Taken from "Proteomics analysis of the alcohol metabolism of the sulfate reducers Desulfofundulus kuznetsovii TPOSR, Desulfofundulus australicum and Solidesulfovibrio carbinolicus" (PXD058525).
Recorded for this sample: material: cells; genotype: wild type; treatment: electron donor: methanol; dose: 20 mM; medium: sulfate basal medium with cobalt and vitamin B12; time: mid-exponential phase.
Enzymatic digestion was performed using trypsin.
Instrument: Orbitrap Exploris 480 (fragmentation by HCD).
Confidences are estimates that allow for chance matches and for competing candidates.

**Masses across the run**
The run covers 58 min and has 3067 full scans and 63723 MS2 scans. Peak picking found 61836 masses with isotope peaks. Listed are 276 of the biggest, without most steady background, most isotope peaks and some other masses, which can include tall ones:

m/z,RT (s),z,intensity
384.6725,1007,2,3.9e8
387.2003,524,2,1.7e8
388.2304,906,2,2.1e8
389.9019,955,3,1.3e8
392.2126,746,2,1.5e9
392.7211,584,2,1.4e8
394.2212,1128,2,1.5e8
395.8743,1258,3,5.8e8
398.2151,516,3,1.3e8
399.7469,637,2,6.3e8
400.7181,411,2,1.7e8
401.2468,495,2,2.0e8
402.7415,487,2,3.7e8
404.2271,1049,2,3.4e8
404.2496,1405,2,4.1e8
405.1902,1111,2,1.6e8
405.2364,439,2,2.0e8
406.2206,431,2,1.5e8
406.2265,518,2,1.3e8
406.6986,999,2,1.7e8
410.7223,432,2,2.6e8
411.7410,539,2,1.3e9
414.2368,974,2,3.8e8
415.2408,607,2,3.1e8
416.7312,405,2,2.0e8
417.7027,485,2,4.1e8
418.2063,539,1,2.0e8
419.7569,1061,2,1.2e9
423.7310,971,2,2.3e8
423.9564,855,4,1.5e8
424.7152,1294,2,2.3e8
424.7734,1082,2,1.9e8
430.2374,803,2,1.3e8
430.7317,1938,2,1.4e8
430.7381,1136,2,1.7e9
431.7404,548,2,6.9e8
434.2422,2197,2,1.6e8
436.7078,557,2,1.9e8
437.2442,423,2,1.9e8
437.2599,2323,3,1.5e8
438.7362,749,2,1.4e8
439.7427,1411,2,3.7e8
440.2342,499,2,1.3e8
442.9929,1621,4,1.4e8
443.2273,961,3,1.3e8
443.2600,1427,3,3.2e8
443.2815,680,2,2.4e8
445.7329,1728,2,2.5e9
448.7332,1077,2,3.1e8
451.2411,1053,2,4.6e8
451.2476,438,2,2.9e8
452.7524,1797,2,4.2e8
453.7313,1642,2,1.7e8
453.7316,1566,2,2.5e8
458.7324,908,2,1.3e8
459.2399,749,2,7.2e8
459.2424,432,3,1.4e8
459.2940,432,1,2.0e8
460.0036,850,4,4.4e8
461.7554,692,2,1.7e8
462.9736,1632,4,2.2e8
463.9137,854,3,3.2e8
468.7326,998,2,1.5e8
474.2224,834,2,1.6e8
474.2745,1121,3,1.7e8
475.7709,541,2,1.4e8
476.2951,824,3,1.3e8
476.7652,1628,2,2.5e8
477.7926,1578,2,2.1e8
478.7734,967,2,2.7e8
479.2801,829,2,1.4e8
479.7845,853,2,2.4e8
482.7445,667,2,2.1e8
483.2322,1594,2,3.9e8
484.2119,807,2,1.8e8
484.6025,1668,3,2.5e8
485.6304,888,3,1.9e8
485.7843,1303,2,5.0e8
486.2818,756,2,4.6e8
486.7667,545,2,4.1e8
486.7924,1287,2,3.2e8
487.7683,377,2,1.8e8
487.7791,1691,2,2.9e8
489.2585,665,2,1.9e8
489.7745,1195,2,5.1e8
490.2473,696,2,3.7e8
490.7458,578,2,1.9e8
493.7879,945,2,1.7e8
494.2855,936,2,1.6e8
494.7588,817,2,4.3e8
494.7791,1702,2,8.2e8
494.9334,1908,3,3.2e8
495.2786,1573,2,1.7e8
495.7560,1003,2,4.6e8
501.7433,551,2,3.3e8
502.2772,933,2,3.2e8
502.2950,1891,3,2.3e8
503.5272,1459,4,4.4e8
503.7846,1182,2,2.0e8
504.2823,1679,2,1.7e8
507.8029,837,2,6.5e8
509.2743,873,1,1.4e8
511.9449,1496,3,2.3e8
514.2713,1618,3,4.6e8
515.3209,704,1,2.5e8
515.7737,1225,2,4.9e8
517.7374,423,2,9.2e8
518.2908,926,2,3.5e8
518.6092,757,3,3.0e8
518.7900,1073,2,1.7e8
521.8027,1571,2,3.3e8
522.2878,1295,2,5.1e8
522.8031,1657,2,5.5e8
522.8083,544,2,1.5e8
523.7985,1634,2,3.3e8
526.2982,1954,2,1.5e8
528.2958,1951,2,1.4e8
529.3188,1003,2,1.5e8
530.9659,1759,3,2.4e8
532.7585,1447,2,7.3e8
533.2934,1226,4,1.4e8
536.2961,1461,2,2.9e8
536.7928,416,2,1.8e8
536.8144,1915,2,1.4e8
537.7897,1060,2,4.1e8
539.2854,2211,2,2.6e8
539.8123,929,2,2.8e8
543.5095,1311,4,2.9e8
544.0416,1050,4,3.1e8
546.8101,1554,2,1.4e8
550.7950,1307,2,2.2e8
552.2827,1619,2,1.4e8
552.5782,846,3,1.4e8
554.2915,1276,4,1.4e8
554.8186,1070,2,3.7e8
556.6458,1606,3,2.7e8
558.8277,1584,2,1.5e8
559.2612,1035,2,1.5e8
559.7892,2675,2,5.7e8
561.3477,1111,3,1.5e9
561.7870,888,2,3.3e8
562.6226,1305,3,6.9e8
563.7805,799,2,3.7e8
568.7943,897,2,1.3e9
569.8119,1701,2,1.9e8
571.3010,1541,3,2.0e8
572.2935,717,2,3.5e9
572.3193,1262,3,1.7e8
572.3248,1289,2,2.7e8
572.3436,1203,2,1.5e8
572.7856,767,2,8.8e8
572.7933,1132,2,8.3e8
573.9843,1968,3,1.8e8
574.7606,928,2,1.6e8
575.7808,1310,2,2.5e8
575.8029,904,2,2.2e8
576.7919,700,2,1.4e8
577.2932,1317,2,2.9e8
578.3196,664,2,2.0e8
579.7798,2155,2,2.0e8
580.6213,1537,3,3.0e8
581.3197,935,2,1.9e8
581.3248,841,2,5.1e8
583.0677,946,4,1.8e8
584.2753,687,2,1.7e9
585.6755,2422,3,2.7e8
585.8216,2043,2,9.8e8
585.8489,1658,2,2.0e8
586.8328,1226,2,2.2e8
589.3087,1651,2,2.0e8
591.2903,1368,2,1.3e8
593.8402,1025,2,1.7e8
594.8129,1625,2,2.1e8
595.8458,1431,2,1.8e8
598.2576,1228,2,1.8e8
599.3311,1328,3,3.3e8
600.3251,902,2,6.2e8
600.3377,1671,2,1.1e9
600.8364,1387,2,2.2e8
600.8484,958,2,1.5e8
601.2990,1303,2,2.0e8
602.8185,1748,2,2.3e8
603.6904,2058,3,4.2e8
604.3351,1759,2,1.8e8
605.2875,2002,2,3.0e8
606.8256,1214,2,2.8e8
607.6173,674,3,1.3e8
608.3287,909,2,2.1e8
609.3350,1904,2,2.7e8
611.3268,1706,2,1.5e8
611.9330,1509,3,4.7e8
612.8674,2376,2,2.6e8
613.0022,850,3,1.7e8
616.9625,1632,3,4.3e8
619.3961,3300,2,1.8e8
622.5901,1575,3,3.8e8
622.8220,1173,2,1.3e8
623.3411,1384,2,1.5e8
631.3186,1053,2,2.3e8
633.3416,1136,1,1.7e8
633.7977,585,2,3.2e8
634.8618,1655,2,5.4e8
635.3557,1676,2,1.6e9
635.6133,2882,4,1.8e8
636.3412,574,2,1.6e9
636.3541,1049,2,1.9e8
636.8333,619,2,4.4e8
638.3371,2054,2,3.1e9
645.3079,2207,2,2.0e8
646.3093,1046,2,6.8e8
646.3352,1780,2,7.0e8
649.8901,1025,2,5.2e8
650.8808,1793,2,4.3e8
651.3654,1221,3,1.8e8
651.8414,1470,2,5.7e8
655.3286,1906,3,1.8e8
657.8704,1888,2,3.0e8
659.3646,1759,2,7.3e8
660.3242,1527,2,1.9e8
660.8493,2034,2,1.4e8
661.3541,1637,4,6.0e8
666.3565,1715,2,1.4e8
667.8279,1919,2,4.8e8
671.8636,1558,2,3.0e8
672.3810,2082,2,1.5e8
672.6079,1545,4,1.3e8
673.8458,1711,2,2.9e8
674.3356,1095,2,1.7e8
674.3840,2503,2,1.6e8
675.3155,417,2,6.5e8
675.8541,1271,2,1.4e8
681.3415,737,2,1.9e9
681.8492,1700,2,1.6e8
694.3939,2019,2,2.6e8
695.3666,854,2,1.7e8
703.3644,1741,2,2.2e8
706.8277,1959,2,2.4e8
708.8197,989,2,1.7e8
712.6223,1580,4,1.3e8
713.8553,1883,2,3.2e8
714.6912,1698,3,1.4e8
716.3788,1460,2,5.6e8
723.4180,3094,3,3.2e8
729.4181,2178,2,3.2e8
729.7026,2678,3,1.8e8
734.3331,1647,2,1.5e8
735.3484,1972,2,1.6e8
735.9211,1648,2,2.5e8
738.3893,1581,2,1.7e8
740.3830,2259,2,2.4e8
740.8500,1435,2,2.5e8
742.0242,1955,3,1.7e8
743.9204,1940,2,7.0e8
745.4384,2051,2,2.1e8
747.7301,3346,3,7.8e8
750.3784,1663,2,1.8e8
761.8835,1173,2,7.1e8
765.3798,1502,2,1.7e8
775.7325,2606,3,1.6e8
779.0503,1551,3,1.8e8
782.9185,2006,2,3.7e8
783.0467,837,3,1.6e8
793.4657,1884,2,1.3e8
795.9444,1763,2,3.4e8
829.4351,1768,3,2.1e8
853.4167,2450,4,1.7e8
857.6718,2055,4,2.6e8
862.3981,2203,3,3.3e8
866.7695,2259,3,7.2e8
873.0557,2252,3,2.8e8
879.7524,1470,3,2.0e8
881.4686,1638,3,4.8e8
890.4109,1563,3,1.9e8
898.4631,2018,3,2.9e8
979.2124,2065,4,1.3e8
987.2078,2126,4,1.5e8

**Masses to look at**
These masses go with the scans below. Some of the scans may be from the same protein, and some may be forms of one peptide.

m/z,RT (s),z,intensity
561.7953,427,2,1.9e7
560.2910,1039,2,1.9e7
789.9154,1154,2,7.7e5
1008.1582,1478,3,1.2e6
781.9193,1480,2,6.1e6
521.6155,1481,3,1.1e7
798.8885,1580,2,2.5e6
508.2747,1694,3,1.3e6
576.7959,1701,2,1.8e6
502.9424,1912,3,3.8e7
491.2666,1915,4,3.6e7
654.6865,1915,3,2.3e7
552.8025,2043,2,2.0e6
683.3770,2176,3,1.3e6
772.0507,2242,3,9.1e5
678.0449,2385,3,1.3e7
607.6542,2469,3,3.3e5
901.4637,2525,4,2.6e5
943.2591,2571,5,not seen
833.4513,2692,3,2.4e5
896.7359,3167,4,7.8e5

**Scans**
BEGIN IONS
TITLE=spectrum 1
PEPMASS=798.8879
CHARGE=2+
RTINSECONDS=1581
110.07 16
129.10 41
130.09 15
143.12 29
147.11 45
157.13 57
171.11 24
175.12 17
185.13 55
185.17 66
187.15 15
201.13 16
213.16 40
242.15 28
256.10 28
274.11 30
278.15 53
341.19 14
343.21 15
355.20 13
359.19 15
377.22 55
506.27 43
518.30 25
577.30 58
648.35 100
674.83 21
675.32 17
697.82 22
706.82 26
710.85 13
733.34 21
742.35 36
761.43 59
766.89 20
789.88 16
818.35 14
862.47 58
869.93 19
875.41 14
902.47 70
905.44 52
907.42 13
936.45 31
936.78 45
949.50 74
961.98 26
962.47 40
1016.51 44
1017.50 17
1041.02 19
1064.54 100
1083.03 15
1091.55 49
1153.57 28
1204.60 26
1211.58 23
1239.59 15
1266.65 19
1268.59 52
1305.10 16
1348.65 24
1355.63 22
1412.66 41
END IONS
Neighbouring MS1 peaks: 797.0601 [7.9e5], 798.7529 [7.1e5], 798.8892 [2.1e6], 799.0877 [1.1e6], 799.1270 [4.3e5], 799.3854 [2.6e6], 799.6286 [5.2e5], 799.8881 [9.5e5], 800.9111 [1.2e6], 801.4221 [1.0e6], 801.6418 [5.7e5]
Putative peptide: IAGSGM(+15.99)DSTIAAEVMK - very high, 99%
Peak identities: y1-H2O at 129.10, y1-NH3 at 130.09, y1 at 147.11, a2 at 157.13, b2 at 185.13, b3 at 242.15, y2 at 278.15, y3 at 377.22, y4 at 506.27, y5 at 577.30, y6 at 648.35, y14-CH4SO^2+ at 674.83, y14-H2O^2+ at 697.82, y14^2+ at 706.82, y15-H2O^2+ at 733.34, y15^2+ at 742.35, y7 at 761.43, p-CH4SO^2+ at 766.89, p-H2O^2+ at 789.88, b9-H2O at 818.35, y8 at 862.47, y9 at 949.50, y10 at 1064.54, y12-CH4SO at 1204.60, y11 at 1211.58, y12 at 1268.59, y14-CH4SO at 1348.65, y13 at 1355.63, y14 at 1412.66
Probably co-isolated: VLTGTIATNQELHNPATDTLER [z=3] - y1 at 175.12, b2 at 213.16, y4 at 518.30, y8 at 902.47, y9 at 1016.51, y10 at 1153.57, y11 at 1266.65

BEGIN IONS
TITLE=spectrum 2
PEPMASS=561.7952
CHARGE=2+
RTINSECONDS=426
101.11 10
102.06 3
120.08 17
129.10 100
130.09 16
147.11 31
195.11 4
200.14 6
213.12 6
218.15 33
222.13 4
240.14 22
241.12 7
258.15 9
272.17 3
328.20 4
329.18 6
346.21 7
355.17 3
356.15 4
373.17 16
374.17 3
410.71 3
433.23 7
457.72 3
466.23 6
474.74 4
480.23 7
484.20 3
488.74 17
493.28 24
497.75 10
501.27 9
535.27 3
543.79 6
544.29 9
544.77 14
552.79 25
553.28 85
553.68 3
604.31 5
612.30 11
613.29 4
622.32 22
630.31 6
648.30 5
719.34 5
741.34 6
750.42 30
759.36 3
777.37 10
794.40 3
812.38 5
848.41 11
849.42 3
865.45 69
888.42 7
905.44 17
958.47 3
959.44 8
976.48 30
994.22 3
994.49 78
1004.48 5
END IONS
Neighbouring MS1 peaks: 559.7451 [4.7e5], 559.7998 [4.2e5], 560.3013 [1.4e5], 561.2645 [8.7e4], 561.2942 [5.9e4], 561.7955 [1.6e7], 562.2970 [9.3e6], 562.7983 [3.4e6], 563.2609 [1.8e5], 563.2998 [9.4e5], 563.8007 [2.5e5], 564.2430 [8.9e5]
Putative peptide: KEDKEFQAK - very high, 99%
Peak identities: a1 at 101.11, E immonium at 102.06, F immonium at 120.08, y1-H2O at 129.10, y1-NH3 at 130.09, y1 at 147.11, y2-H2O at 200.14, y2 at 218.15, b2-H2O at 240.14, b2-NH3 at 241.12, b2 at 258.15, y3-H2O at 328.20, y3-NH3 at 329.18, y3 at 346.21, b3-H2O at 355.17, b3-NH3 at 356.15, b3 at 373.17, y7^2+ at 433.23, b8-NH3^2+ at 480.23, b8^2+ at 488.74, y4 at 493.28, y8^2+ at 497.75, b4 at 501.27, p-H2O^2+ at 552.79, p-NH3^2+ at 553.28, y5-H2O at 604.31, b5-H2O at 612.30, b5-NH3 at 613.29, y5 at 622.32, b5 at 630.31, y6 at 750.42, y7 at 865.45, b7-NH3 at 888.42, b7 at 905.44, b8-H2O at 958.47, b8-NH3 at 959.44, b8 at 976.48, y8 at 994.49

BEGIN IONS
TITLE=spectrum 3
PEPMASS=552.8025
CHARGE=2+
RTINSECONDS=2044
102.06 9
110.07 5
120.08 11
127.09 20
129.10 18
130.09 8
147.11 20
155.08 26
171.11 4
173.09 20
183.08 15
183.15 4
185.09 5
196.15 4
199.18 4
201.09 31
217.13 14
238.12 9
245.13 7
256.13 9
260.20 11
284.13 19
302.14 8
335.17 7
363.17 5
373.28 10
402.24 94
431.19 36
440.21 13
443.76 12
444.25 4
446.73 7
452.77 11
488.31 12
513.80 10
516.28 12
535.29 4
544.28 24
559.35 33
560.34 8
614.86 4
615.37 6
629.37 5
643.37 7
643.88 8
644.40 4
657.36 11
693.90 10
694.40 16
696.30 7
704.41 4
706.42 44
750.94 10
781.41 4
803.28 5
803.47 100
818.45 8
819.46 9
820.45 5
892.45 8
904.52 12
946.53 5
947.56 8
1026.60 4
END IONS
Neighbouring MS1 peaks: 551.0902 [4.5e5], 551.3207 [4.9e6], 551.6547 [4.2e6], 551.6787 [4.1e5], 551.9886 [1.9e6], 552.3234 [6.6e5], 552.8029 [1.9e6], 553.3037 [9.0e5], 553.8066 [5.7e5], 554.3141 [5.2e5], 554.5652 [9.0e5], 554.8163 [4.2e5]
Putative peptide: EATPFADILK - very high, 99%
Peak identities: a1 at 102.06, F immonium at 120.08, y1-H2O at 129.10, y1-NH3 at 130.09, y1 at 147.11, a2 at 173.09, b2-H2O at 183.08, b2 at 201.09, internal-PF-CO at 217.13, internal-PF at 245.13, y2 at 260.20, b3-H2O at 284.13, b3 at 302.14, y3 at 373.28, y7^2+ at 402.24, internal-PFAD at 431.19, y8-H2O^2+ at 443.76, y8-NH3^2+ at 444.25, y8^2+ at 452.77, y4 at 488.31, internal-PFADI at 544.28, y5 at 559.35, internal-PFADIL at 657.36, y6 at 706.42, y7 at 803.47, y8 at 904.52

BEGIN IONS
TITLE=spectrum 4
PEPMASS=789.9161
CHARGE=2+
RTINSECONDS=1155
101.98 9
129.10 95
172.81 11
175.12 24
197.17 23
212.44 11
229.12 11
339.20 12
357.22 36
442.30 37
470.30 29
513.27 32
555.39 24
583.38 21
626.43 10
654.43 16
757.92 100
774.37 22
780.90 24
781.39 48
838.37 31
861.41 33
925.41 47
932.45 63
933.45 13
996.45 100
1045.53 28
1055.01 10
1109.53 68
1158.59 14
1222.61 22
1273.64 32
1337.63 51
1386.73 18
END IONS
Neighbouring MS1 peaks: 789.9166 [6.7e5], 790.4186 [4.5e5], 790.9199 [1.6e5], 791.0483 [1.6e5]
Putative peptide: KIDIIASGM(+15.99)SATAER - very high, 99%
Peak identities: y1 at 175.12, internal-ID at 229.12, b3-H2O at 339.20, b3 at 357.22, a4 at 442.30, b4 at 470.30, a5 at 555.39, b5 at 583.38, a6 at 626.43, b6 at 654.43, p-CH4SO^2+ at 757.92, y8-CH4SO at 774.37, p-H2O^2+ at 780.90, y8 at 838.37, y9-CH4SO at 861.41, y9 at 925.41, y10-CH4SO at 932.45, y10 at 996.45, y11-CH4SO at 1045.53, y11 at 1109.53, y12 at 1222.61, y13-CH4SO at 1273.64, y13 at 1337.63, y14-CH4SO at 1386.73

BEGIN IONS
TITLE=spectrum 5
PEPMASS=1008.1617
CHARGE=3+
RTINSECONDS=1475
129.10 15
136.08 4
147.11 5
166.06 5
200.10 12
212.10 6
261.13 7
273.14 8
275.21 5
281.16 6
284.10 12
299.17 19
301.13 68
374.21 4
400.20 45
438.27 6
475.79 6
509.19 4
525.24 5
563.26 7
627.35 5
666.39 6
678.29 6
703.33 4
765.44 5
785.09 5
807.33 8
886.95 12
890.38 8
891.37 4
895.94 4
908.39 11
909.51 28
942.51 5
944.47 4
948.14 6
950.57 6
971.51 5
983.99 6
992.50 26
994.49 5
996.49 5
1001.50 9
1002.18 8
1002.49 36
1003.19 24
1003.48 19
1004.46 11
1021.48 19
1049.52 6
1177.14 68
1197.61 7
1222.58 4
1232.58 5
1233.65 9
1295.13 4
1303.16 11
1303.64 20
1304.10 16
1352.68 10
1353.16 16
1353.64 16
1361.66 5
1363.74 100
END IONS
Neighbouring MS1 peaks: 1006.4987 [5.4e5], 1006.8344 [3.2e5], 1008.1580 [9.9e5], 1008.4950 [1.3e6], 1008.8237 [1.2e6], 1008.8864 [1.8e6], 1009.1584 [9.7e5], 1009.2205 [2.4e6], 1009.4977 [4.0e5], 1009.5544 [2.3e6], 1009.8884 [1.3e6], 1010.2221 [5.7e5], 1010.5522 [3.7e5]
Putative peptide: none found

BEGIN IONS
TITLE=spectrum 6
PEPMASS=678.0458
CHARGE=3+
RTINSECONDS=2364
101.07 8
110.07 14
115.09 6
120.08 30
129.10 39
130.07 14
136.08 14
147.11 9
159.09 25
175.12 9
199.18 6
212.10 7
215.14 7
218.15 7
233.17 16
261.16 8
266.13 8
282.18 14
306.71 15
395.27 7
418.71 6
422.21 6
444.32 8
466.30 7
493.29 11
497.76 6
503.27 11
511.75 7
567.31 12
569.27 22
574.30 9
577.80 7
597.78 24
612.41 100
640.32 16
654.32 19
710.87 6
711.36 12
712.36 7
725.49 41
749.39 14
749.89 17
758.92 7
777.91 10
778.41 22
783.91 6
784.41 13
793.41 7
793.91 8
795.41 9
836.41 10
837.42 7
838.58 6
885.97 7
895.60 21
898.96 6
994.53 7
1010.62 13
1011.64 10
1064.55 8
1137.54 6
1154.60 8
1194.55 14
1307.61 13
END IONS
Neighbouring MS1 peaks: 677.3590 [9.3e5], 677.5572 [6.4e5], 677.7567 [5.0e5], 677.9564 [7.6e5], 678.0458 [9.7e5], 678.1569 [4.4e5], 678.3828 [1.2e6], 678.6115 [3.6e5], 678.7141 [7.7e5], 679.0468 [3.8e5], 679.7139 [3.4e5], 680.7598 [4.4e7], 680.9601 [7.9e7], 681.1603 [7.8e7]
Putative peptide: VKHQPMDWDGIIPALLAK - very high, 99%
Peak identities: Q immonium at 101.07, H immonium at 110.07, y1-H2O at 129.10, y1 at 147.11, W immonium at 159.09, y2 at 218.15, internal-HQ at 266.13, internal-IPA at 282.18, y6^2+ at 306.71, internal-IIPA at 395.27, b7^2+ at 418.71, y4 at 444.32, internal-PALLA at 466.30, b4 at 493.29, b8^2+ at 511.75, b9^2+ at 569.27, b10^2+ at 597.78, y6 at 612.41, b11^2+ at 654.32, b12^2+ at 710.87, y7 at 725.49, b7 at 836.41, y8 at 838.58, y9 at 895.60, y10 at 1010.62, b9 at 1137.54, b10 at 1194.55, b11 at 1307.61

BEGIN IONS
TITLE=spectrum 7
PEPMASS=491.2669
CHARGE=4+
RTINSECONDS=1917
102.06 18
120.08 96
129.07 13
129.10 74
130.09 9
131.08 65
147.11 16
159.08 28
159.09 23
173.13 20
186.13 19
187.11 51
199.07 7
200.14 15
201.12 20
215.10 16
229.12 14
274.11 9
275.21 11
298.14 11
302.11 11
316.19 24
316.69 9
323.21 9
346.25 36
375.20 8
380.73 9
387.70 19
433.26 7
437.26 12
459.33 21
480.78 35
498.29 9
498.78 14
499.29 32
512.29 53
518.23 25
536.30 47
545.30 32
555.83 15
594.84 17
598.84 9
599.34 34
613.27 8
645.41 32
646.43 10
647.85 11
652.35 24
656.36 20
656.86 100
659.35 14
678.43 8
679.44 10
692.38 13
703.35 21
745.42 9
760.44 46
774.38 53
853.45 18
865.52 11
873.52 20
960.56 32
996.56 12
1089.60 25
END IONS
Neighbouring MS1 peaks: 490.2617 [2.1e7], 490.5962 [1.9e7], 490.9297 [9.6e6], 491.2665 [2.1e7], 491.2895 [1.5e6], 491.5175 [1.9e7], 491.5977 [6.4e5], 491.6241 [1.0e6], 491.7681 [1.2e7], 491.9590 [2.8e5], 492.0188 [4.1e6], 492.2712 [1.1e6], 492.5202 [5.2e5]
Putative peptide: AGKPTGFDVESLDWIAKK - very high, 99%
Peak identities: E immonium at 102.06, F immonium at 120.08, b2 at 129.07, y1-H2O at 129.10, y1-NH3 at 130.09, internal-TG-CO at 131.08, y1 at 147.11, internal-TG at 159.08, W immonium at 159.09, internal-SL-CO at 173.13, internal-GK at 186.13, internal-DV-CO at 187.11, internal-AK at 200.14, internal-SL at 201.12, internal-DV at 215.10, internal-VE at 229.12, y2 at 275.21, internal-DW at 302.11, y5^2+ at 323.21, y3 at 346.25, y6^2+ at 380.73, b8^2+ at 387.70, y7^2+ at 437.26, y4 at 459.33, y8^2+ at 480.78, b6 at 512.29, internal-PTGFD at 518.23, y9-H2O^2+ at 536.30, y9^2+ at 545.30, y10^2+ at 594.84, y5 at 645.41, y11^2+ at 652.35, b7 at 659.35, y6 at 760.44, b8 at 774.38, y15^2+ at 853.45, y7 at 873.52, y8 at 960.56, y9 at 1089.60

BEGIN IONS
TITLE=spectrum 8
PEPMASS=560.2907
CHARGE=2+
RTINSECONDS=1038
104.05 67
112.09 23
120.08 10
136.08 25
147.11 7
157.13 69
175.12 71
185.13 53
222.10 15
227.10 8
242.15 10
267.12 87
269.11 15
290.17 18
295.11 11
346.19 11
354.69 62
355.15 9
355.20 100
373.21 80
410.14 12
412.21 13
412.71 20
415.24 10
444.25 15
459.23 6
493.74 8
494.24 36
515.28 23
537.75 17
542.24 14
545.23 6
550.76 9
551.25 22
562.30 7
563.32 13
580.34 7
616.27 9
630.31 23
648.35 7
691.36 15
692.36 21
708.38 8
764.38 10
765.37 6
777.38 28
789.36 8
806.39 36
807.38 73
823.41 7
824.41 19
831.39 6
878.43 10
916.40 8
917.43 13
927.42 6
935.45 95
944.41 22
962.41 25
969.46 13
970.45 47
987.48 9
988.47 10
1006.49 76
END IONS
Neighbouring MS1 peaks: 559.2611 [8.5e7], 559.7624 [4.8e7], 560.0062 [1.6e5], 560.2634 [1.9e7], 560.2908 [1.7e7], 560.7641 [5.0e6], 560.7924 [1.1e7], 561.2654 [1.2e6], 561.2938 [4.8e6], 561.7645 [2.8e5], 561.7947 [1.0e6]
Putative peptide: IAGTFDAAPEK - very high, 99%
Peak identities: F immonium at 120.08, y1 at 147.11, a2 at 157.13, b2 at 185.13, b3 at 242.15, y3-H2O at 355.20, y3 at 373.21, y4 at 444.25, y9-H2O^2+ at 459.23, y5 at 515.28, y6 at 630.31, y7 at 777.38, y8 at 878.43, y9-H2O at 917.43, y9 at 935.45, y10-H2O at 988.47, y10 at 1006.49

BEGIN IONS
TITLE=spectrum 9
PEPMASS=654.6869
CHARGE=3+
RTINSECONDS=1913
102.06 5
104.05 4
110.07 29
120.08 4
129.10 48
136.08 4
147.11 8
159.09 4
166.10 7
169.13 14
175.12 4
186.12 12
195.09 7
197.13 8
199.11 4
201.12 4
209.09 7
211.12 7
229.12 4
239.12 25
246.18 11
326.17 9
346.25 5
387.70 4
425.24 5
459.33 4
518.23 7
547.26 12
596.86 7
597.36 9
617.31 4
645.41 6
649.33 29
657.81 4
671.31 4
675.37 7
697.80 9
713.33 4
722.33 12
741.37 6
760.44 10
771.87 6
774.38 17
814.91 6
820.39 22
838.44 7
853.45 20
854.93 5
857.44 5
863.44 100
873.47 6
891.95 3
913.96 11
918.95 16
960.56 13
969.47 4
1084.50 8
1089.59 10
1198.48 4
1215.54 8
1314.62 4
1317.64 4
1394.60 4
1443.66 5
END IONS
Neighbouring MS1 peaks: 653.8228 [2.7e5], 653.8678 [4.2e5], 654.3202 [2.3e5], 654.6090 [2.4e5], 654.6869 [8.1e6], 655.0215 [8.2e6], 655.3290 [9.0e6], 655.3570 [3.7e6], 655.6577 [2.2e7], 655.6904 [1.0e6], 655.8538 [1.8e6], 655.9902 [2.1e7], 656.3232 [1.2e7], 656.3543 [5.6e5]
Same neutral mass as scan 7, at another charge and at about the same time. Shared peaks include scan 7's y1, y3, y4, y5, y6, y8, y9 and y15^2+.
Putative peptide: AGKPTGFDVESLDWIAKK - very high, 99%
Peak identities: E immonium at 102.06, F immonium at 120.08, y1-H2O at 129.10, y1 at 147.11, W immonium at 159.09, y3 at 346.25, b8^2+ at 387.70, y4 at 459.33, y5 at 645.41, y6 at 760.44, b8 at 774.38, y15^2+ at 853.45, y8 at 960.56, y9 at 1089.59, b13 at 1317.64
Probably co-isolated: EPVPVEVMDMYGEKDVK [z=3] - y2 at 246.18, b3 at 326.17, y6 at 675.37, y7 at 838.44, y8 at 969.47, y9 at 1084.50, y10 at 1215.54, y11 at 1314.62, y12 at 1443.66

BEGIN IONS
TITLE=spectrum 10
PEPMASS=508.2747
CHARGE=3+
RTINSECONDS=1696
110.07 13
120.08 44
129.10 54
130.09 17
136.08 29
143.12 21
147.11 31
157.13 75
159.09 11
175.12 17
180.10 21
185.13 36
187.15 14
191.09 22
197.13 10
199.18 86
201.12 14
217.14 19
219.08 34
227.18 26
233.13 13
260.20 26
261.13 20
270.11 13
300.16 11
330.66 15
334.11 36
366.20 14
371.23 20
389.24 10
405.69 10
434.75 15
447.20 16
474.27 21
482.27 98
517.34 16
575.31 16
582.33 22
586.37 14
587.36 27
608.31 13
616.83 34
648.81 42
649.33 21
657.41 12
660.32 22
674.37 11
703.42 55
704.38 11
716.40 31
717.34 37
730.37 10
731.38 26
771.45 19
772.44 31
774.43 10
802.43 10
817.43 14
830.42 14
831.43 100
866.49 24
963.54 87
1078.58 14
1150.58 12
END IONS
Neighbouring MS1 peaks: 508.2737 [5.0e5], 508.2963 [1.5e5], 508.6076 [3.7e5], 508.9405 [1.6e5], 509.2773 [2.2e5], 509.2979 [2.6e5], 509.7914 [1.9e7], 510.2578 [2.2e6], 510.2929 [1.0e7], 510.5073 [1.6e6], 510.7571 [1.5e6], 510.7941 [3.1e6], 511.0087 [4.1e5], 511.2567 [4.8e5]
Putative peptide: LLM(+15.99)ADPYWKELK - very high, 99%
Peak identities: y1-H2O at 129.10, y1-NH3 at 130.09, Y immonium at 136.08, y1 at 147.11, W immonium at 159.09, a2 at 199.18, b2 at 227.18, y2 at 260.20, internal-M(+15.99)AD at 334.11, y3-H2O at 371.23, y3 at 389.24, y7^2+ at 482.27, y4 at 517.34, y9^2+ at 575.31, y10-CH4SO^2+ at 616.83, y10^2+ at 648.81, y5 at 703.42, internal-PYWKEL at 817.43, y6 at 866.49, y7 at 963.54, y8 at 1078.58

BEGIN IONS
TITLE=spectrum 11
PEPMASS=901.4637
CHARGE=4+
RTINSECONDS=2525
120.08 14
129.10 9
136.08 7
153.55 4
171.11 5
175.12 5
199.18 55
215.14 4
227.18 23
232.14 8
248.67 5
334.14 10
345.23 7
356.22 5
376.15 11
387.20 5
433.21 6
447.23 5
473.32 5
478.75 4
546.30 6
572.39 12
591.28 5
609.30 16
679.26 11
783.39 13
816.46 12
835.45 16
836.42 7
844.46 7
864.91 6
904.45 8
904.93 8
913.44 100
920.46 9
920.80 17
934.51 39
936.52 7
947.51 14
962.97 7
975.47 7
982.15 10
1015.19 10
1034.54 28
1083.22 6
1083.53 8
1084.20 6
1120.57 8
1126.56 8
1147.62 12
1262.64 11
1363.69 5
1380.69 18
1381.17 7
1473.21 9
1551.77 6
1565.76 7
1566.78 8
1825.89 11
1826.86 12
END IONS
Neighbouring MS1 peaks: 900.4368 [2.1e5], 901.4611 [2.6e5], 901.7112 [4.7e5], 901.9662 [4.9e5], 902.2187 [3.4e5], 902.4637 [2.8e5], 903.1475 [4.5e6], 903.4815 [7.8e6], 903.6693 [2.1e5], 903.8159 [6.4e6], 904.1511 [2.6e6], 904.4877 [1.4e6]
Putative peptide: LLEGFVGQPGYKFELVPYDSTDLSMEDVKIGR - very high, 99%
Peak identities: F immonium at 120.08, Y immonium at 136.08, internal-IG at 171.11, y1 at 175.12, a2 at 199.18, b2 at 227.18, y2 at 232.14, internal-EGF at 334.14, y3 at 345.23, b3 at 356.22, internal-PYD at 376.15, internal-EGFV at 433.21, internal-LEGF at 447.23, y4 at 473.32, y5 at 572.39, y16^3+ at 609.30, y14^2+ at 783.39, y7 at 816.46, b8 at 844.46, y15^2+ at 864.91, y16-H2O^2+ at 904.45, y16-NH3^2+ at 904.93, y16^2+ at 913.44, y24^3+ at 920.46, y24^3+ isotope at 920.80, y8 at 947.51, y17^2+ at 962.97, y26^3+ at 982.15, y27^3+ at 1015.19, y9 at 1034.54, y29^3+ at 1083.22, b20^2+ at 1120.57, y10 at 1147.62, y11 at 1262.64, y12 at 1363.69, y14 at 1565.76, y14 isotope at 1566.78, y16 at 1825.89

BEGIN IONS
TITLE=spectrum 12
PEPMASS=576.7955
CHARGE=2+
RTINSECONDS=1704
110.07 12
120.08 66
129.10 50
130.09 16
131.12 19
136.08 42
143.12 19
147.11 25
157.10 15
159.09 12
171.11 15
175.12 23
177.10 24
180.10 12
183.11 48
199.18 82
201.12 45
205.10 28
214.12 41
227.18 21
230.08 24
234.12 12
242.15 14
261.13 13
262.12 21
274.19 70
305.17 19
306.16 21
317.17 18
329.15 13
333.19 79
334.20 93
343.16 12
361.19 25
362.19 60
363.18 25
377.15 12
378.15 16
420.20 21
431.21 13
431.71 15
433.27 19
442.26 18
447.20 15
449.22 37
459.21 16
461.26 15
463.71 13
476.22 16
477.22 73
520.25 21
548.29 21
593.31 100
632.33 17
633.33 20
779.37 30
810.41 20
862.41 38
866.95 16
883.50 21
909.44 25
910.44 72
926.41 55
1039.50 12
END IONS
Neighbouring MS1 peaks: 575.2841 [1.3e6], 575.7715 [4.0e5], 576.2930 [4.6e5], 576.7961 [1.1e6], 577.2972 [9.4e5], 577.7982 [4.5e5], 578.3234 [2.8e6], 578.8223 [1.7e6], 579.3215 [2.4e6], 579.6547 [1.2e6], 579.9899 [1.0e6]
Compared with scan 10, the neutral mass is about 370.23 Da lighter. Shared peaks include scan 10's b2 and y1. Shifted by that mass, divided by the ion's charge: scan 10's y5 to 333.19 (y2 here), y7 to 593.31 (y4 here), y10^2+ to 463.71 (y7^2+ here).
Putative peptide: LLM(+15.99)ADPYWK - very high, 99%
Peak identities: y1-H2O at 129.10, y1-NH3 at 130.09, Y immonium at 136.08, y1 at 147.11, W immonium at 159.09, a2 at 199.18, b2 at 227.18, y2 at 333.19, y7-CH4SO^2+ at 431.71, y7^2+ at 463.71, y8^2+ at 520.25, y4 at 593.31, y6 at 779.37, y7-CH4SO at 862.41, y7 at 926.41, y8 at 1039.50

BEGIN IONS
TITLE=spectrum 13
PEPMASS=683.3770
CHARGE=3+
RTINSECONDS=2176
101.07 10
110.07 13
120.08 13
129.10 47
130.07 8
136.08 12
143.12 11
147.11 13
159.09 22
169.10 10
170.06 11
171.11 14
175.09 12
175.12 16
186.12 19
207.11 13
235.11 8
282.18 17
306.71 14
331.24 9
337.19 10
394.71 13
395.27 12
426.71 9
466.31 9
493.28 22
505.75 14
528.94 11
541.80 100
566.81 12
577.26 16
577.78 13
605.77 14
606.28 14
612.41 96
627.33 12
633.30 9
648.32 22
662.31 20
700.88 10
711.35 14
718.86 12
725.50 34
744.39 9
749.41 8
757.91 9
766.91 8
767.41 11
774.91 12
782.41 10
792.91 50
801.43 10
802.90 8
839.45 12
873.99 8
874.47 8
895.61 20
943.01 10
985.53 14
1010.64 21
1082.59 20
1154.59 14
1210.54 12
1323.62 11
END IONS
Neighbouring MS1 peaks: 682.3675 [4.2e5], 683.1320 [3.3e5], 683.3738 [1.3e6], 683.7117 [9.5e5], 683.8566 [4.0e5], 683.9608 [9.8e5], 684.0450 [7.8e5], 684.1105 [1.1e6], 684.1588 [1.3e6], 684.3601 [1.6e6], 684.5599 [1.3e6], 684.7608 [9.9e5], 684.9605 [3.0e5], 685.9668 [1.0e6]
Relative to scan 6, the neutral mass is about 15.99 Da heavier. Recurring here: scan 6's y1, y6, y6^2+, y7, y9 and y10. Moved by the same mass, divided by the ion's charge: that scan's b7^2+ to 426.71, b9^2+ to 577.26, b10 to 1210.54, b10^2+ to 605.77, b11 to 1323.62.
Putative peptide: VKHQPM(+15.99)DWDGIIPALLAK - very high, 99%
Peak identities: Q immonium at 101.07, H immonium at 110.07, y1-H2O at 129.10, y1 at 147.11, W immonium at 159.09, internal-IPA at 282.18, y6^2+ at 306.71, y3 at 331.24, internal-IIPA at 395.27, b7^2+ at 426.71, b9^2+ at 577.26, b10^2+ at 605.77, b10^2+ isotope at 606.28, y6 at 612.41, b11^2+ at 662.31, b12^2+ at 718.86, y7 at 725.50, b14^2+ at 802.90, y9 at 895.61, y10 at 1010.64, b10 at 1210.54, b11 at 1323.62

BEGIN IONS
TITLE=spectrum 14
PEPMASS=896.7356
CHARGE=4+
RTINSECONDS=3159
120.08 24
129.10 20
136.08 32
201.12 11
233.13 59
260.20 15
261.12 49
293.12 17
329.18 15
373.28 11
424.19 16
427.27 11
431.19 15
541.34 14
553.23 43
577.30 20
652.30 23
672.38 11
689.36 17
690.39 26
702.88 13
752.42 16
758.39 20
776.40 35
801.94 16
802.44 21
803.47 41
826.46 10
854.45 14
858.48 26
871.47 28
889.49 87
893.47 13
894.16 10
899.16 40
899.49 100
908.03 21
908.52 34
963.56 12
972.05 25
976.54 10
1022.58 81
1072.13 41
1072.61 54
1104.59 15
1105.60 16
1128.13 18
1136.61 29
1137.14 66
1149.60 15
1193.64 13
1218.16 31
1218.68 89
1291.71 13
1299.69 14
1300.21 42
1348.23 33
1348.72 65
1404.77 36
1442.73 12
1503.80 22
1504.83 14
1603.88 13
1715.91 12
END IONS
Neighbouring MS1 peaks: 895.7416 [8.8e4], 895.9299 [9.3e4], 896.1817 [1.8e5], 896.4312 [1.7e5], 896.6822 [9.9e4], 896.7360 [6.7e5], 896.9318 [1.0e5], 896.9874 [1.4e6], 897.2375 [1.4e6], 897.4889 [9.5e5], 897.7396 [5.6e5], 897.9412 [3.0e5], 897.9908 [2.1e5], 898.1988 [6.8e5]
Compared with scan 3, this peptide measures about 2479.32 Da heavier. Recurring here: that scan's y2, y3 and y7.
Putative peptide: AQKVDFSIPYYEVTQVLVVGDKEATPFADILK - very high, 99%
Peak identities: F immonium at 120.08, y1-H2O at 129.10, Y immonium at 136.08, internal-SI at 201.12, internal-PY-CO at 233.13, y2 at 260.20, internal-PY at 261.12, internal-YE at 293.12, internal-VTQ at 329.18, y3 at 373.28, internal-PYY at 424.19, b4 at 427.27, internal-PFAD at 431.19, y5-H2O at 541.34, internal-PYYE at 553.23, internal-PYYEV at 652.30, b6 at 689.36, y13^2+ at 702.88, y14^2+ at 752.42, b7-H2O at 758.39, b7 at 776.40, y15^2+ at 801.94, y15^2+ isotope at 802.44, y7 at 803.47, y16^2+ at 858.48, b8-H2O at 871.47, b8 at 889.49, y24^3+ at 899.16, y17-NH3^2+ at 899.49, y17^2+ at 908.03, y18^2+ at 972.05, y19^2+ at 1022.58, y10 at 1104.59, y21-NH3^2+ at 1128.13, y21^2+ at 1136.61, b10 at 1149.60, y22^2+ at 1218.16, y23^2+ at 1299.69, y24^2+ at 1348.23, y24^2+ isotope at 1348.72, y25^2+ at 1404.77, y14 at 1503.80

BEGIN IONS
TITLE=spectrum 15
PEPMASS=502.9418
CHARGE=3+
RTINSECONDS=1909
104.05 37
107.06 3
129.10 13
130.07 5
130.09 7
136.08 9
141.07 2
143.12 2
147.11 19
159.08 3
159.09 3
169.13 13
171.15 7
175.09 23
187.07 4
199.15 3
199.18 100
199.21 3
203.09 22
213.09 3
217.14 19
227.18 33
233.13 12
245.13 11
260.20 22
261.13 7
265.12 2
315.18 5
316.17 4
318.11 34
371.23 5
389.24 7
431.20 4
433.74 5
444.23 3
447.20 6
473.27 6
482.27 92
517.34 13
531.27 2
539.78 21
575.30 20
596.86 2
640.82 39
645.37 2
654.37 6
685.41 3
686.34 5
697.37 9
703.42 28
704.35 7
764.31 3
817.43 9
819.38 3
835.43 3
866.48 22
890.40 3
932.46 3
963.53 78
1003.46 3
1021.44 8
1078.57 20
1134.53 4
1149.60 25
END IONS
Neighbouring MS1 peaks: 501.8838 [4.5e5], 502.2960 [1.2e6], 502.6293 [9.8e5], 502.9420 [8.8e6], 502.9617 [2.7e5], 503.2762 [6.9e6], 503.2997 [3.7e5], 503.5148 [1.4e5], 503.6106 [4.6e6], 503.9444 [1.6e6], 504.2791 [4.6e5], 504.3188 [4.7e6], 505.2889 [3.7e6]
Against scan 10, this peptide measures about 16.00 Da lighter. Recurring here: scan 10's y3, y4, y5, y6, y7, y7^2+, y8 and y9^2+. Moved by the same mass, divided by the ion's charge: scan 10's y10^2+ to 640.82.
Putative peptide: LLMADPYWKELK - very high, 99%
Peak identities: M immonium at 104.05, y1-H2O at 129.10, y1-NH3 at 130.09, Y immonium at 136.08, y1 at 147.11, internal-AD-CO at 159.08, W immonium at 159.09, internal-MA-CO at 175.09, internal-AD at 187.07, a2 at 199.18, internal-MA at 203.09, internal-DP at 213.09, internal-LM-CO at 217.14, b2 at 227.18, internal-PY-CO at 233.13, internal-LM at 245.13, y2 at 260.20, internal-PY at 261.13, internal-WK at 315.18, internal-LMA at 316.17, internal-MAD at 318.11, y3-H2O at 371.23, y3 at 389.24, internal-LMAD at 431.20, y6^2+ at 433.74, internal-WKE at 444.23, internal-PYW at 447.20, y7-H2O^2+ at 473.27, y7^2+ at 482.27, y4 at 517.34, y8-NH3^2+ at 531.27, y8^2+ at 539.78, y9^2+ at 575.30, y10^2+ at 640.82, y5-H2O at 685.41, y11^2+ at 697.37, y5 at 703.42, internal-PYWKE at 704.35, internal-PYWKEL at 817.43, y6 at 866.48, y7 at 963.53, y8 at 1078.57, y9 at 1149.60

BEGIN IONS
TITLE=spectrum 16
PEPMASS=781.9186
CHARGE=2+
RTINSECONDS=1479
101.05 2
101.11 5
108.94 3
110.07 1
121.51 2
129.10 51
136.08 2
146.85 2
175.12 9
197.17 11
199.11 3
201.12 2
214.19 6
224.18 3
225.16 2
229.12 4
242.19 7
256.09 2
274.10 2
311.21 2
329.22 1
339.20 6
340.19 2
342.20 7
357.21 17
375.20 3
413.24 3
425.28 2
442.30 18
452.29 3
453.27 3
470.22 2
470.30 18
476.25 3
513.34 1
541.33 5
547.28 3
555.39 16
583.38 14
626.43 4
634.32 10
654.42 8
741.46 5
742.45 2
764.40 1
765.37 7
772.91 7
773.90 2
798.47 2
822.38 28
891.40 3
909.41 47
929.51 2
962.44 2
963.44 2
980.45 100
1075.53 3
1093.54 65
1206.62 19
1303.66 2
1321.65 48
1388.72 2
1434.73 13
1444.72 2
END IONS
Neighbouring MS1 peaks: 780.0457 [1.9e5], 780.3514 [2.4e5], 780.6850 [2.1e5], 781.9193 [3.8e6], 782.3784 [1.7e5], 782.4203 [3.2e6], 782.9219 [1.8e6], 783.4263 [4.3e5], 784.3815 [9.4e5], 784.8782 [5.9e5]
Against scan 4, this peptide measures about 16.00 Da lighter. Shared peaks include scan 4's b3, b4, b5, b6 and y1. Moved by the same mass: scan 4's y8 to 822.38, y9 to 909.41, y10 to 980.45, y11 to 1093.54, y12 to 1206.62.
Putative peptide: KIDIIASGMSATAER - very high, 99%
Peak identities: a1 at 101.11, y1 at 175.12, internal-ID-CO at 201.12, a2 at 214.19, b2-H2O at 224.18, b2-NH3 at 225.16, internal-ID at 229.12, b2 at 242.19, a3 at 329.22, b3-H2O at 339.20, b3-NH3 at 340.19, internal-IDI at 342.20, b3 at 357.21, y3 at 375.20, internal-DIIA at 413.24, a4 at 442.30, b4-H2O at 452.29, b4-NH3 at 453.27, b4 at 470.30, y4 at 476.25, y5 at 547.28, a5 at 555.39, b5 at 583.38, a6 at 626.43, y6 at 634.32, b6 at 654.42, b7 at 741.46, y7 at 765.37, p-H2O^2+ at 772.91, b8 at 798.47, y8 at 822.38, y9-H2O at 891.40, y9 at 909.41, b9 at 929.51, y10-H2O at 962.44, y10-H2O isotope at 963.44, y10 at 980.45, y11-H2O at 1075.53, y11 at 1093.54, y12 at 1206.62, y13 at 1321.65, b14 at 1388.72, y14 at 1434.73

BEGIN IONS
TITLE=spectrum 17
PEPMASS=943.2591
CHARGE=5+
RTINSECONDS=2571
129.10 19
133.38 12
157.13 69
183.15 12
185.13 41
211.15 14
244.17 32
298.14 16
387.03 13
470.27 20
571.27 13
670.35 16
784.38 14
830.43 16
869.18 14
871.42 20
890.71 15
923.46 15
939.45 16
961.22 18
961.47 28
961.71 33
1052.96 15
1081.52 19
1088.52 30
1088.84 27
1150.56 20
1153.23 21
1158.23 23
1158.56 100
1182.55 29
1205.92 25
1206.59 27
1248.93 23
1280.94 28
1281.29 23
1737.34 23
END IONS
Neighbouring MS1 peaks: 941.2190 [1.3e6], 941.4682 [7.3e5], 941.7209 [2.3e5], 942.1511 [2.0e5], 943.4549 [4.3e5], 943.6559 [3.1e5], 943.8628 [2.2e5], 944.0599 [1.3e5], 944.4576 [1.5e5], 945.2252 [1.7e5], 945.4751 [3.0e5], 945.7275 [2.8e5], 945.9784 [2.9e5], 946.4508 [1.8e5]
Putative peptide: not identified

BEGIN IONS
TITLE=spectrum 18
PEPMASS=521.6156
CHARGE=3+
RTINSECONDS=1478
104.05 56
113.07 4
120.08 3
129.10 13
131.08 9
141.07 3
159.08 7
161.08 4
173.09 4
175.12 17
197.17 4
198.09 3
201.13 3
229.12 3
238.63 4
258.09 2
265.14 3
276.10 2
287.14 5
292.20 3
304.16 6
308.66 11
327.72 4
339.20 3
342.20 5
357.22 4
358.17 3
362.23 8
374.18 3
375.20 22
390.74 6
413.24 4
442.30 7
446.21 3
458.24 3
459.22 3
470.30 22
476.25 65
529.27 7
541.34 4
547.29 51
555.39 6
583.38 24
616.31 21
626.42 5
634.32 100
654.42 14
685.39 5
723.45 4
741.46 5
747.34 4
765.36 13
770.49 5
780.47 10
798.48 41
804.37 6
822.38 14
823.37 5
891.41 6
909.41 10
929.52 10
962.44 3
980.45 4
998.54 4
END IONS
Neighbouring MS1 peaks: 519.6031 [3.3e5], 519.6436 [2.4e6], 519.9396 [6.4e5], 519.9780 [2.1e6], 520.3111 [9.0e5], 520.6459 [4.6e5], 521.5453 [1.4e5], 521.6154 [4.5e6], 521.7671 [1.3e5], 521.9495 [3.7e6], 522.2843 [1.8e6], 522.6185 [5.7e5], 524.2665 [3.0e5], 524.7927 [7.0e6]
The same neutral mass as scan 16, at another charge and at about the same time. Recurring here: that scan's y3, y4, y5, y6, y7, y8, y9 and y10.
Putative peptide: KIDIIASGMSATAER - very high, 99%
Peak identities: M immonium at 104.05, internal-AS-CO at 131.08, internal-AS-H2O at 141.07, internal-AS at 159.08, internal-AT at 173.09, y1 at 175.12, internal-ID-CO at 201.13, internal-ID at 229.12, y4^2+ at 238.63, internal-SGM-H2O at 258.09, y5-H2O^2+ at 265.14, internal-SGM at 276.10, y2-NH3 at 287.14, b5^2+ at 292.20, y2 at 304.16, y6-H2O^2+ at 308.66, b6^2+ at 327.72, b3-H2O at 339.20, internal-IDI at 342.20, b3 at 357.22, y3-NH3 at 358.17, b7-H2O^2+ at 362.23, y7-H2O^2+ at 374.18, y3 at 375.20, b8-H2O^2+ at 390.74, internal-DIIA at 413.24, a4 at 442.30, y9-H2O^2+ at 446.21, y4-H2O at 458.24, y4-NH3 at 459.22, b4 at 470.30, y4 at 476.25, y5-H2O at 529.27, y5 at 547.29, a5 at 555.39, b5 at 583.38, y6-H2O at 616.31, a6 at 626.42, y6 at 634.32, b6 at 654.42, b7-H2O at 723.45, b7 at 741.46, y7-H2O at 747.34, y7 at 765.36, a8 at 770.49, b8-H2O at 780.47, b8 at 798.48, y8-H2O at 804.37, y8 at 822.38, y9-H2O at 891.41, y9 at 909.41, b9 at 929.52, y10-H2O at 962.44, y10 at 980.45, b10-H2O at 998.54

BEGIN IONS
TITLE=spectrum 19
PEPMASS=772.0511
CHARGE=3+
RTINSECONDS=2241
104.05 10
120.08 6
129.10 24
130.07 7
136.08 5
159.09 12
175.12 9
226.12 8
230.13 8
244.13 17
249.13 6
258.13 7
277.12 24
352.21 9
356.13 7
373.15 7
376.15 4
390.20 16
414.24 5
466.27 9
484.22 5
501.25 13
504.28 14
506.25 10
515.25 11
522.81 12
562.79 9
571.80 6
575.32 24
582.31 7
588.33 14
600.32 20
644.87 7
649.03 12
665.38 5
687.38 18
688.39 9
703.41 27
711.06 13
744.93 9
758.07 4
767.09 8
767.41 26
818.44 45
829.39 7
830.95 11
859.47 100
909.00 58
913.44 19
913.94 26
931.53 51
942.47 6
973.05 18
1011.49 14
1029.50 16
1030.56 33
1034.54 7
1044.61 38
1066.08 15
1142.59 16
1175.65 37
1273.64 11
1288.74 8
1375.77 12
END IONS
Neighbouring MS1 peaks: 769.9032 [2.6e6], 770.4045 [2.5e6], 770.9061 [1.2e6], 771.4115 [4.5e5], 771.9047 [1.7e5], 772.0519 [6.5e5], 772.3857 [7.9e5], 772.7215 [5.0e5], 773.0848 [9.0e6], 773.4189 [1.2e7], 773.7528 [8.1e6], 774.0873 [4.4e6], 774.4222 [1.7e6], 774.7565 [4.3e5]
Compared with scan 11, the neutral mass is about 1288.69 Da lighter. Recurring here: scan 11's y1, y9 and y16^2+.
Putative peptide: FELVPYDSTDLSMEDVKIGR - high, 90%
Peak identities: M immonium at 104.05, F immonium at 120.08, Y immonium at 136.08, y1 at 175.12, a2 at 249.13, b2 at 277.12, b3 at 390.20, y16^2+ at 913.44, y16^2+ isotope at 913.94, y9 at 1034.54

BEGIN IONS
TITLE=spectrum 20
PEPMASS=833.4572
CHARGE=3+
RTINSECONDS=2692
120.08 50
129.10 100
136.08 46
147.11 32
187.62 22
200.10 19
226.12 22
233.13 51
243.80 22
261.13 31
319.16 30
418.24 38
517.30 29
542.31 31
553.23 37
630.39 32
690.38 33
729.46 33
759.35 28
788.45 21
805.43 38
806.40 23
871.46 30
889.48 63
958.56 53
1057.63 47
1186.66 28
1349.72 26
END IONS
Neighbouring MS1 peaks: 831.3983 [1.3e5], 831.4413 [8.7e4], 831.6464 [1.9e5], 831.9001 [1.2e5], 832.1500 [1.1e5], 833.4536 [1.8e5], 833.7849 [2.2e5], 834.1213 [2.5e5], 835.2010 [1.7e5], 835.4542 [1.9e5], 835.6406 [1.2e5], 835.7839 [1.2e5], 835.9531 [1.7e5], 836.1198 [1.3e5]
Compared with scan 14, the neutral mass is about 1085.56 Da lighter. The peaks in common include that scan's b8. Shifted by that mass, divided by the ion's charge: that scan's y14 to 418.24 (y4 here), y24^2+ to 805.43 (y14^2+ here).
Putative peptide: AQKVDFSIPYYEVTQVLVVGDK - high, 90%
Peak identities: F immonium at 120.08, y1-H2O at 129.10, Y immonium at 136.08, y1 at 147.11, b2 at 200.10, y3 at 319.16, y4 at 418.24, y5 at 517.30, y6 at 630.39, y7 at 729.46, y14^2+ at 805.43, b8-H2O at 871.46, b8 at 889.48, y9 at 958.56, y10 at 1057.63, y11 at 1186.66, y12 at 1349.72

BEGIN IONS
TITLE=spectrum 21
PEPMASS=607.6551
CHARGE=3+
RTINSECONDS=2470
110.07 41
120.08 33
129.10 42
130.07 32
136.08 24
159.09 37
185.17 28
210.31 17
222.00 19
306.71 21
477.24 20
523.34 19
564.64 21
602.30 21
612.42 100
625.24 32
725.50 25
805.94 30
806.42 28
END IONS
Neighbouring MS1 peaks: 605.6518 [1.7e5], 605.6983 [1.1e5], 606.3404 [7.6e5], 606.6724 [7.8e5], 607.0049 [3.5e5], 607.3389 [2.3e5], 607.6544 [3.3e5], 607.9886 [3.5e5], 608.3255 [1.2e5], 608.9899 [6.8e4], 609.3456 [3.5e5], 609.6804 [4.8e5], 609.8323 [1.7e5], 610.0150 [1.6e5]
Relative to scan 13, the neutral mass is about 227.17 Da lighter. Recurring here: that scan's y6, y6^2+ and y7.
Putative peptide: HQPM(+15.99)DWDGIIPALLAK - low, 60%
Peak identities: H immonium at 110.07, y1-H2O at 129.10, W immonium at 159.09, y6^2+ at 306.71, y6 at 612.42, b5 at 625.24, y7 at 725.50

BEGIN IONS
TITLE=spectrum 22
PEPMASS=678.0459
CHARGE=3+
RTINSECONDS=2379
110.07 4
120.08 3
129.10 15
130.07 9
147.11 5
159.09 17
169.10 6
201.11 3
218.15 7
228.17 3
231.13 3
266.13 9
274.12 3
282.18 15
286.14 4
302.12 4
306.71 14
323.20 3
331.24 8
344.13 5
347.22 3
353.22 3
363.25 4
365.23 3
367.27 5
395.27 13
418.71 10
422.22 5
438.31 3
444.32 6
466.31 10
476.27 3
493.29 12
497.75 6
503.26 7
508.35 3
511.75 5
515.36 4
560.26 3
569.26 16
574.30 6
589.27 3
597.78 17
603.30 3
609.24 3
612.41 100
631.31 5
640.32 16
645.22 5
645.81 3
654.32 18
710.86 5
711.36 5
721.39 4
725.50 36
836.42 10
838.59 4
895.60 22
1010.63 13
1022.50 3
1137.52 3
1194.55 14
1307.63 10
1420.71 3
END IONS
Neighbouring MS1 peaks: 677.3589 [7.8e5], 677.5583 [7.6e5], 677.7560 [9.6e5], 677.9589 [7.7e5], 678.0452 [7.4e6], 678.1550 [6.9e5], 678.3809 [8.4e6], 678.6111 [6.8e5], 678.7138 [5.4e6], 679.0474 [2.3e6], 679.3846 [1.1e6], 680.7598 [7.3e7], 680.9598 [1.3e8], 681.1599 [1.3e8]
Same precursor as scan 6 and at about the same time. The peaks in common include that scan's y2, y4, y6, y6^2+, y7, y8, y9 and y10.
Putative peptide: VKHQPMDWDGIIPALLAK - very high, 99%
Peak identities: H immonium at 110.07, y1-H2O at 129.10, y1 at 147.11, W immonium at 159.09, internal-PA at 169.10, y2 at 218.15, b2 at 228.17, internal-HQ at 266.13, internal-IPA at 282.18, internal-DGI at 286.14, internal-DW at 302.12, y6^2+ at 306.71, y3 at 331.24, internal-PMD at 344.13, b3-H2O at 347.22, y7^2+ at 363.25, b3 at 365.23, internal-IIPA at 395.27, b7^2+ at 418.71, y4 at 444.32, internal-PALLA at 466.31, b4 at 493.29, b8^2+ at 511.75, y5 at 515.36, b9-H2O^2+ at 560.26, b9^2+ at 569.26, b10^2+ at 597.78, y6 at 612.41, b11^2+ at 654.32, b12^2+ at 710.86, b12^2+ isotope at 711.36, b6 at 721.39, y7 at 725.50, b7 at 836.42, y8 at 838.59, y9 at 895.60, y10 at 1010.63, b8 at 1022.50, b9 at 1137.52, b10 at 1194.55, b11 at 1307.63, b12 at 1420.71

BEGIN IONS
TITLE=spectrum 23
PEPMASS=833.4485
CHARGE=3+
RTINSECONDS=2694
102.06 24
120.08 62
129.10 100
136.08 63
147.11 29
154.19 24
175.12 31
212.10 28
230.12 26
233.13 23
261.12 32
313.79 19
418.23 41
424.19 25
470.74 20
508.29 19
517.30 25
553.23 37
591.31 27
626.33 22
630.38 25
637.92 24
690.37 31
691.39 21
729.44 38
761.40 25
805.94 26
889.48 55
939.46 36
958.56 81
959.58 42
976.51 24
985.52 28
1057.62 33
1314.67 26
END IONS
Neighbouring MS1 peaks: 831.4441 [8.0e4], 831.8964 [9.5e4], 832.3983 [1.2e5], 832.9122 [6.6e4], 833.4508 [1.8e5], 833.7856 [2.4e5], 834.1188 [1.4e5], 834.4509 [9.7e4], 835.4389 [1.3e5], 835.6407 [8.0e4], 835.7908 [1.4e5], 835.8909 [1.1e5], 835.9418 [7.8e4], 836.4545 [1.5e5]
The same precursor as scan 20 and at about the same time. Shared peaks include scan 20's b8, y1, y4, y5, y6, y7, y9 and y10.
Putative peptide: AQKVDFSIPYYEVTQVLVVGDK - high, 90%
Peak identities: E immonium at 102.06, F immonium at 120.08, y1-H2O at 129.10, Y immonium at 136.08, y1 at 147.11, y4 at 418.23, y5 at 517.30, internal-PYYE at 553.23, y6 at 630.38, y7 at 729.44, b8 at 889.48, y9 at 958.56, y10 at 1057.62

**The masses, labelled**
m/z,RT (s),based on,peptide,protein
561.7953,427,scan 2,KEDKEFQAK,Amino acid ABC transporter substrate-binding protein (A0A4P6HIF3)
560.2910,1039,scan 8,IAGTFDAAPEK,Amino acid ABC transporter substrate-binding protein (A0A4P6HIF3)
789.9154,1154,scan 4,KIDIIASGM(+15.99)SATAER,Amino acid ABC transporter substrate-binding protein (A0A4P6HIF3)
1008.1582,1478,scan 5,unassigned,-
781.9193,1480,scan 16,KIDIIASGMSATAER,Amino acid ABC transporter substrate-binding protein (A0A4P6HIF3)
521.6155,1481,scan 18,KIDIIASGMSATAER,Amino acid ABC transporter substrate-binding protein (A0A4P6HIF3)
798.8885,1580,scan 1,IAGSGM(+15.99)DSTIAAEVMK,Amino acid ABC transporter substrate-binding protein (A0A4P6HIF3)
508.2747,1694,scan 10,LLM(+15.99)ADPYWKELK,Amino acid ABC transporter substrate-binding protein (A0A4P6HIF3)
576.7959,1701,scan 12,LLM(+15.99)ADPYWK,Amino acid ABC transporter substrate-binding protein (A0A4P6HIF3)
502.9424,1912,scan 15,LLMADPYWKELK,Amino acid ABC transporter substrate-binding protein (A0A4P6HIF3)
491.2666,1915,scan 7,AGKPTGFDVESLDWIAKK,Amino acid ABC transporter substrate-binding protein (A0A4P6HIF3)
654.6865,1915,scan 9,AGKPTGFDVESLDWIAKK,Amino acid ABC transporter substrate-binding protein (A0A4P6HIF3)
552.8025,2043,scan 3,EATPFADILK,Amino acid ABC transporter substrate-binding protein (A0A4P6HIF3)
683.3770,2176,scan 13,VKHQPM(+15.99)DWDGIIPALLAK,Amino acid ABC transporter substrate-binding protein (A0A4P6HIF3)
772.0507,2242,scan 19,FELVPYDSTDLSMEDVKIGR,Amino acid ABC transporter substrate-binding protein (A0A4P6HIF3)
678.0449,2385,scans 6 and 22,VKHQPMDWDGIIPALLAK,Amino acid ABC transporter substrate-binding protein (A0A4P6HIF3)
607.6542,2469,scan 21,HQPM(+15.99)DWDGIIPALLAK (uncertain),"Amino acid ABC transporter substrate-binding protein (A0A4P6HIF3), if the peptide is right"
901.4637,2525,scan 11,LLEGFVGQPGYKFELVPYDSTDLSMEDVKIGR,Amino acid ABC transporter substrate-binding protein (A0A4P6HIF3)
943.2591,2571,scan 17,unassigned,-
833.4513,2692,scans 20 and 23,AQKVDFSIPYYEVTQVLVVGDK,Amino acid ABC transporter substrate-binding protein (A0A4P6HIF3)
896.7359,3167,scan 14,AQKVDFSIPYYEVTQVLVVGDKEATPFADILK,Amino acid ABC transporter substrate-binding protein (A0A4P6HIF3)

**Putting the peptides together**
- Scans 1, 2, 3, 4, 6, 7, 8, 9, 10, 11, 12, 13, 14, 15, 16, 18, 19, 20, 22 and 23: 13 peptides of Amino acid ABC transporter substrate-binding protein (C3Y92_06655, A0A4P6HIF3, Solidesulfovibrio carbinolicus). These scans cover residues 47-64, 69-133, 149-196, 202-212, 219-227 and 234-245 of its 250 residues. Scan 21 may belong here too.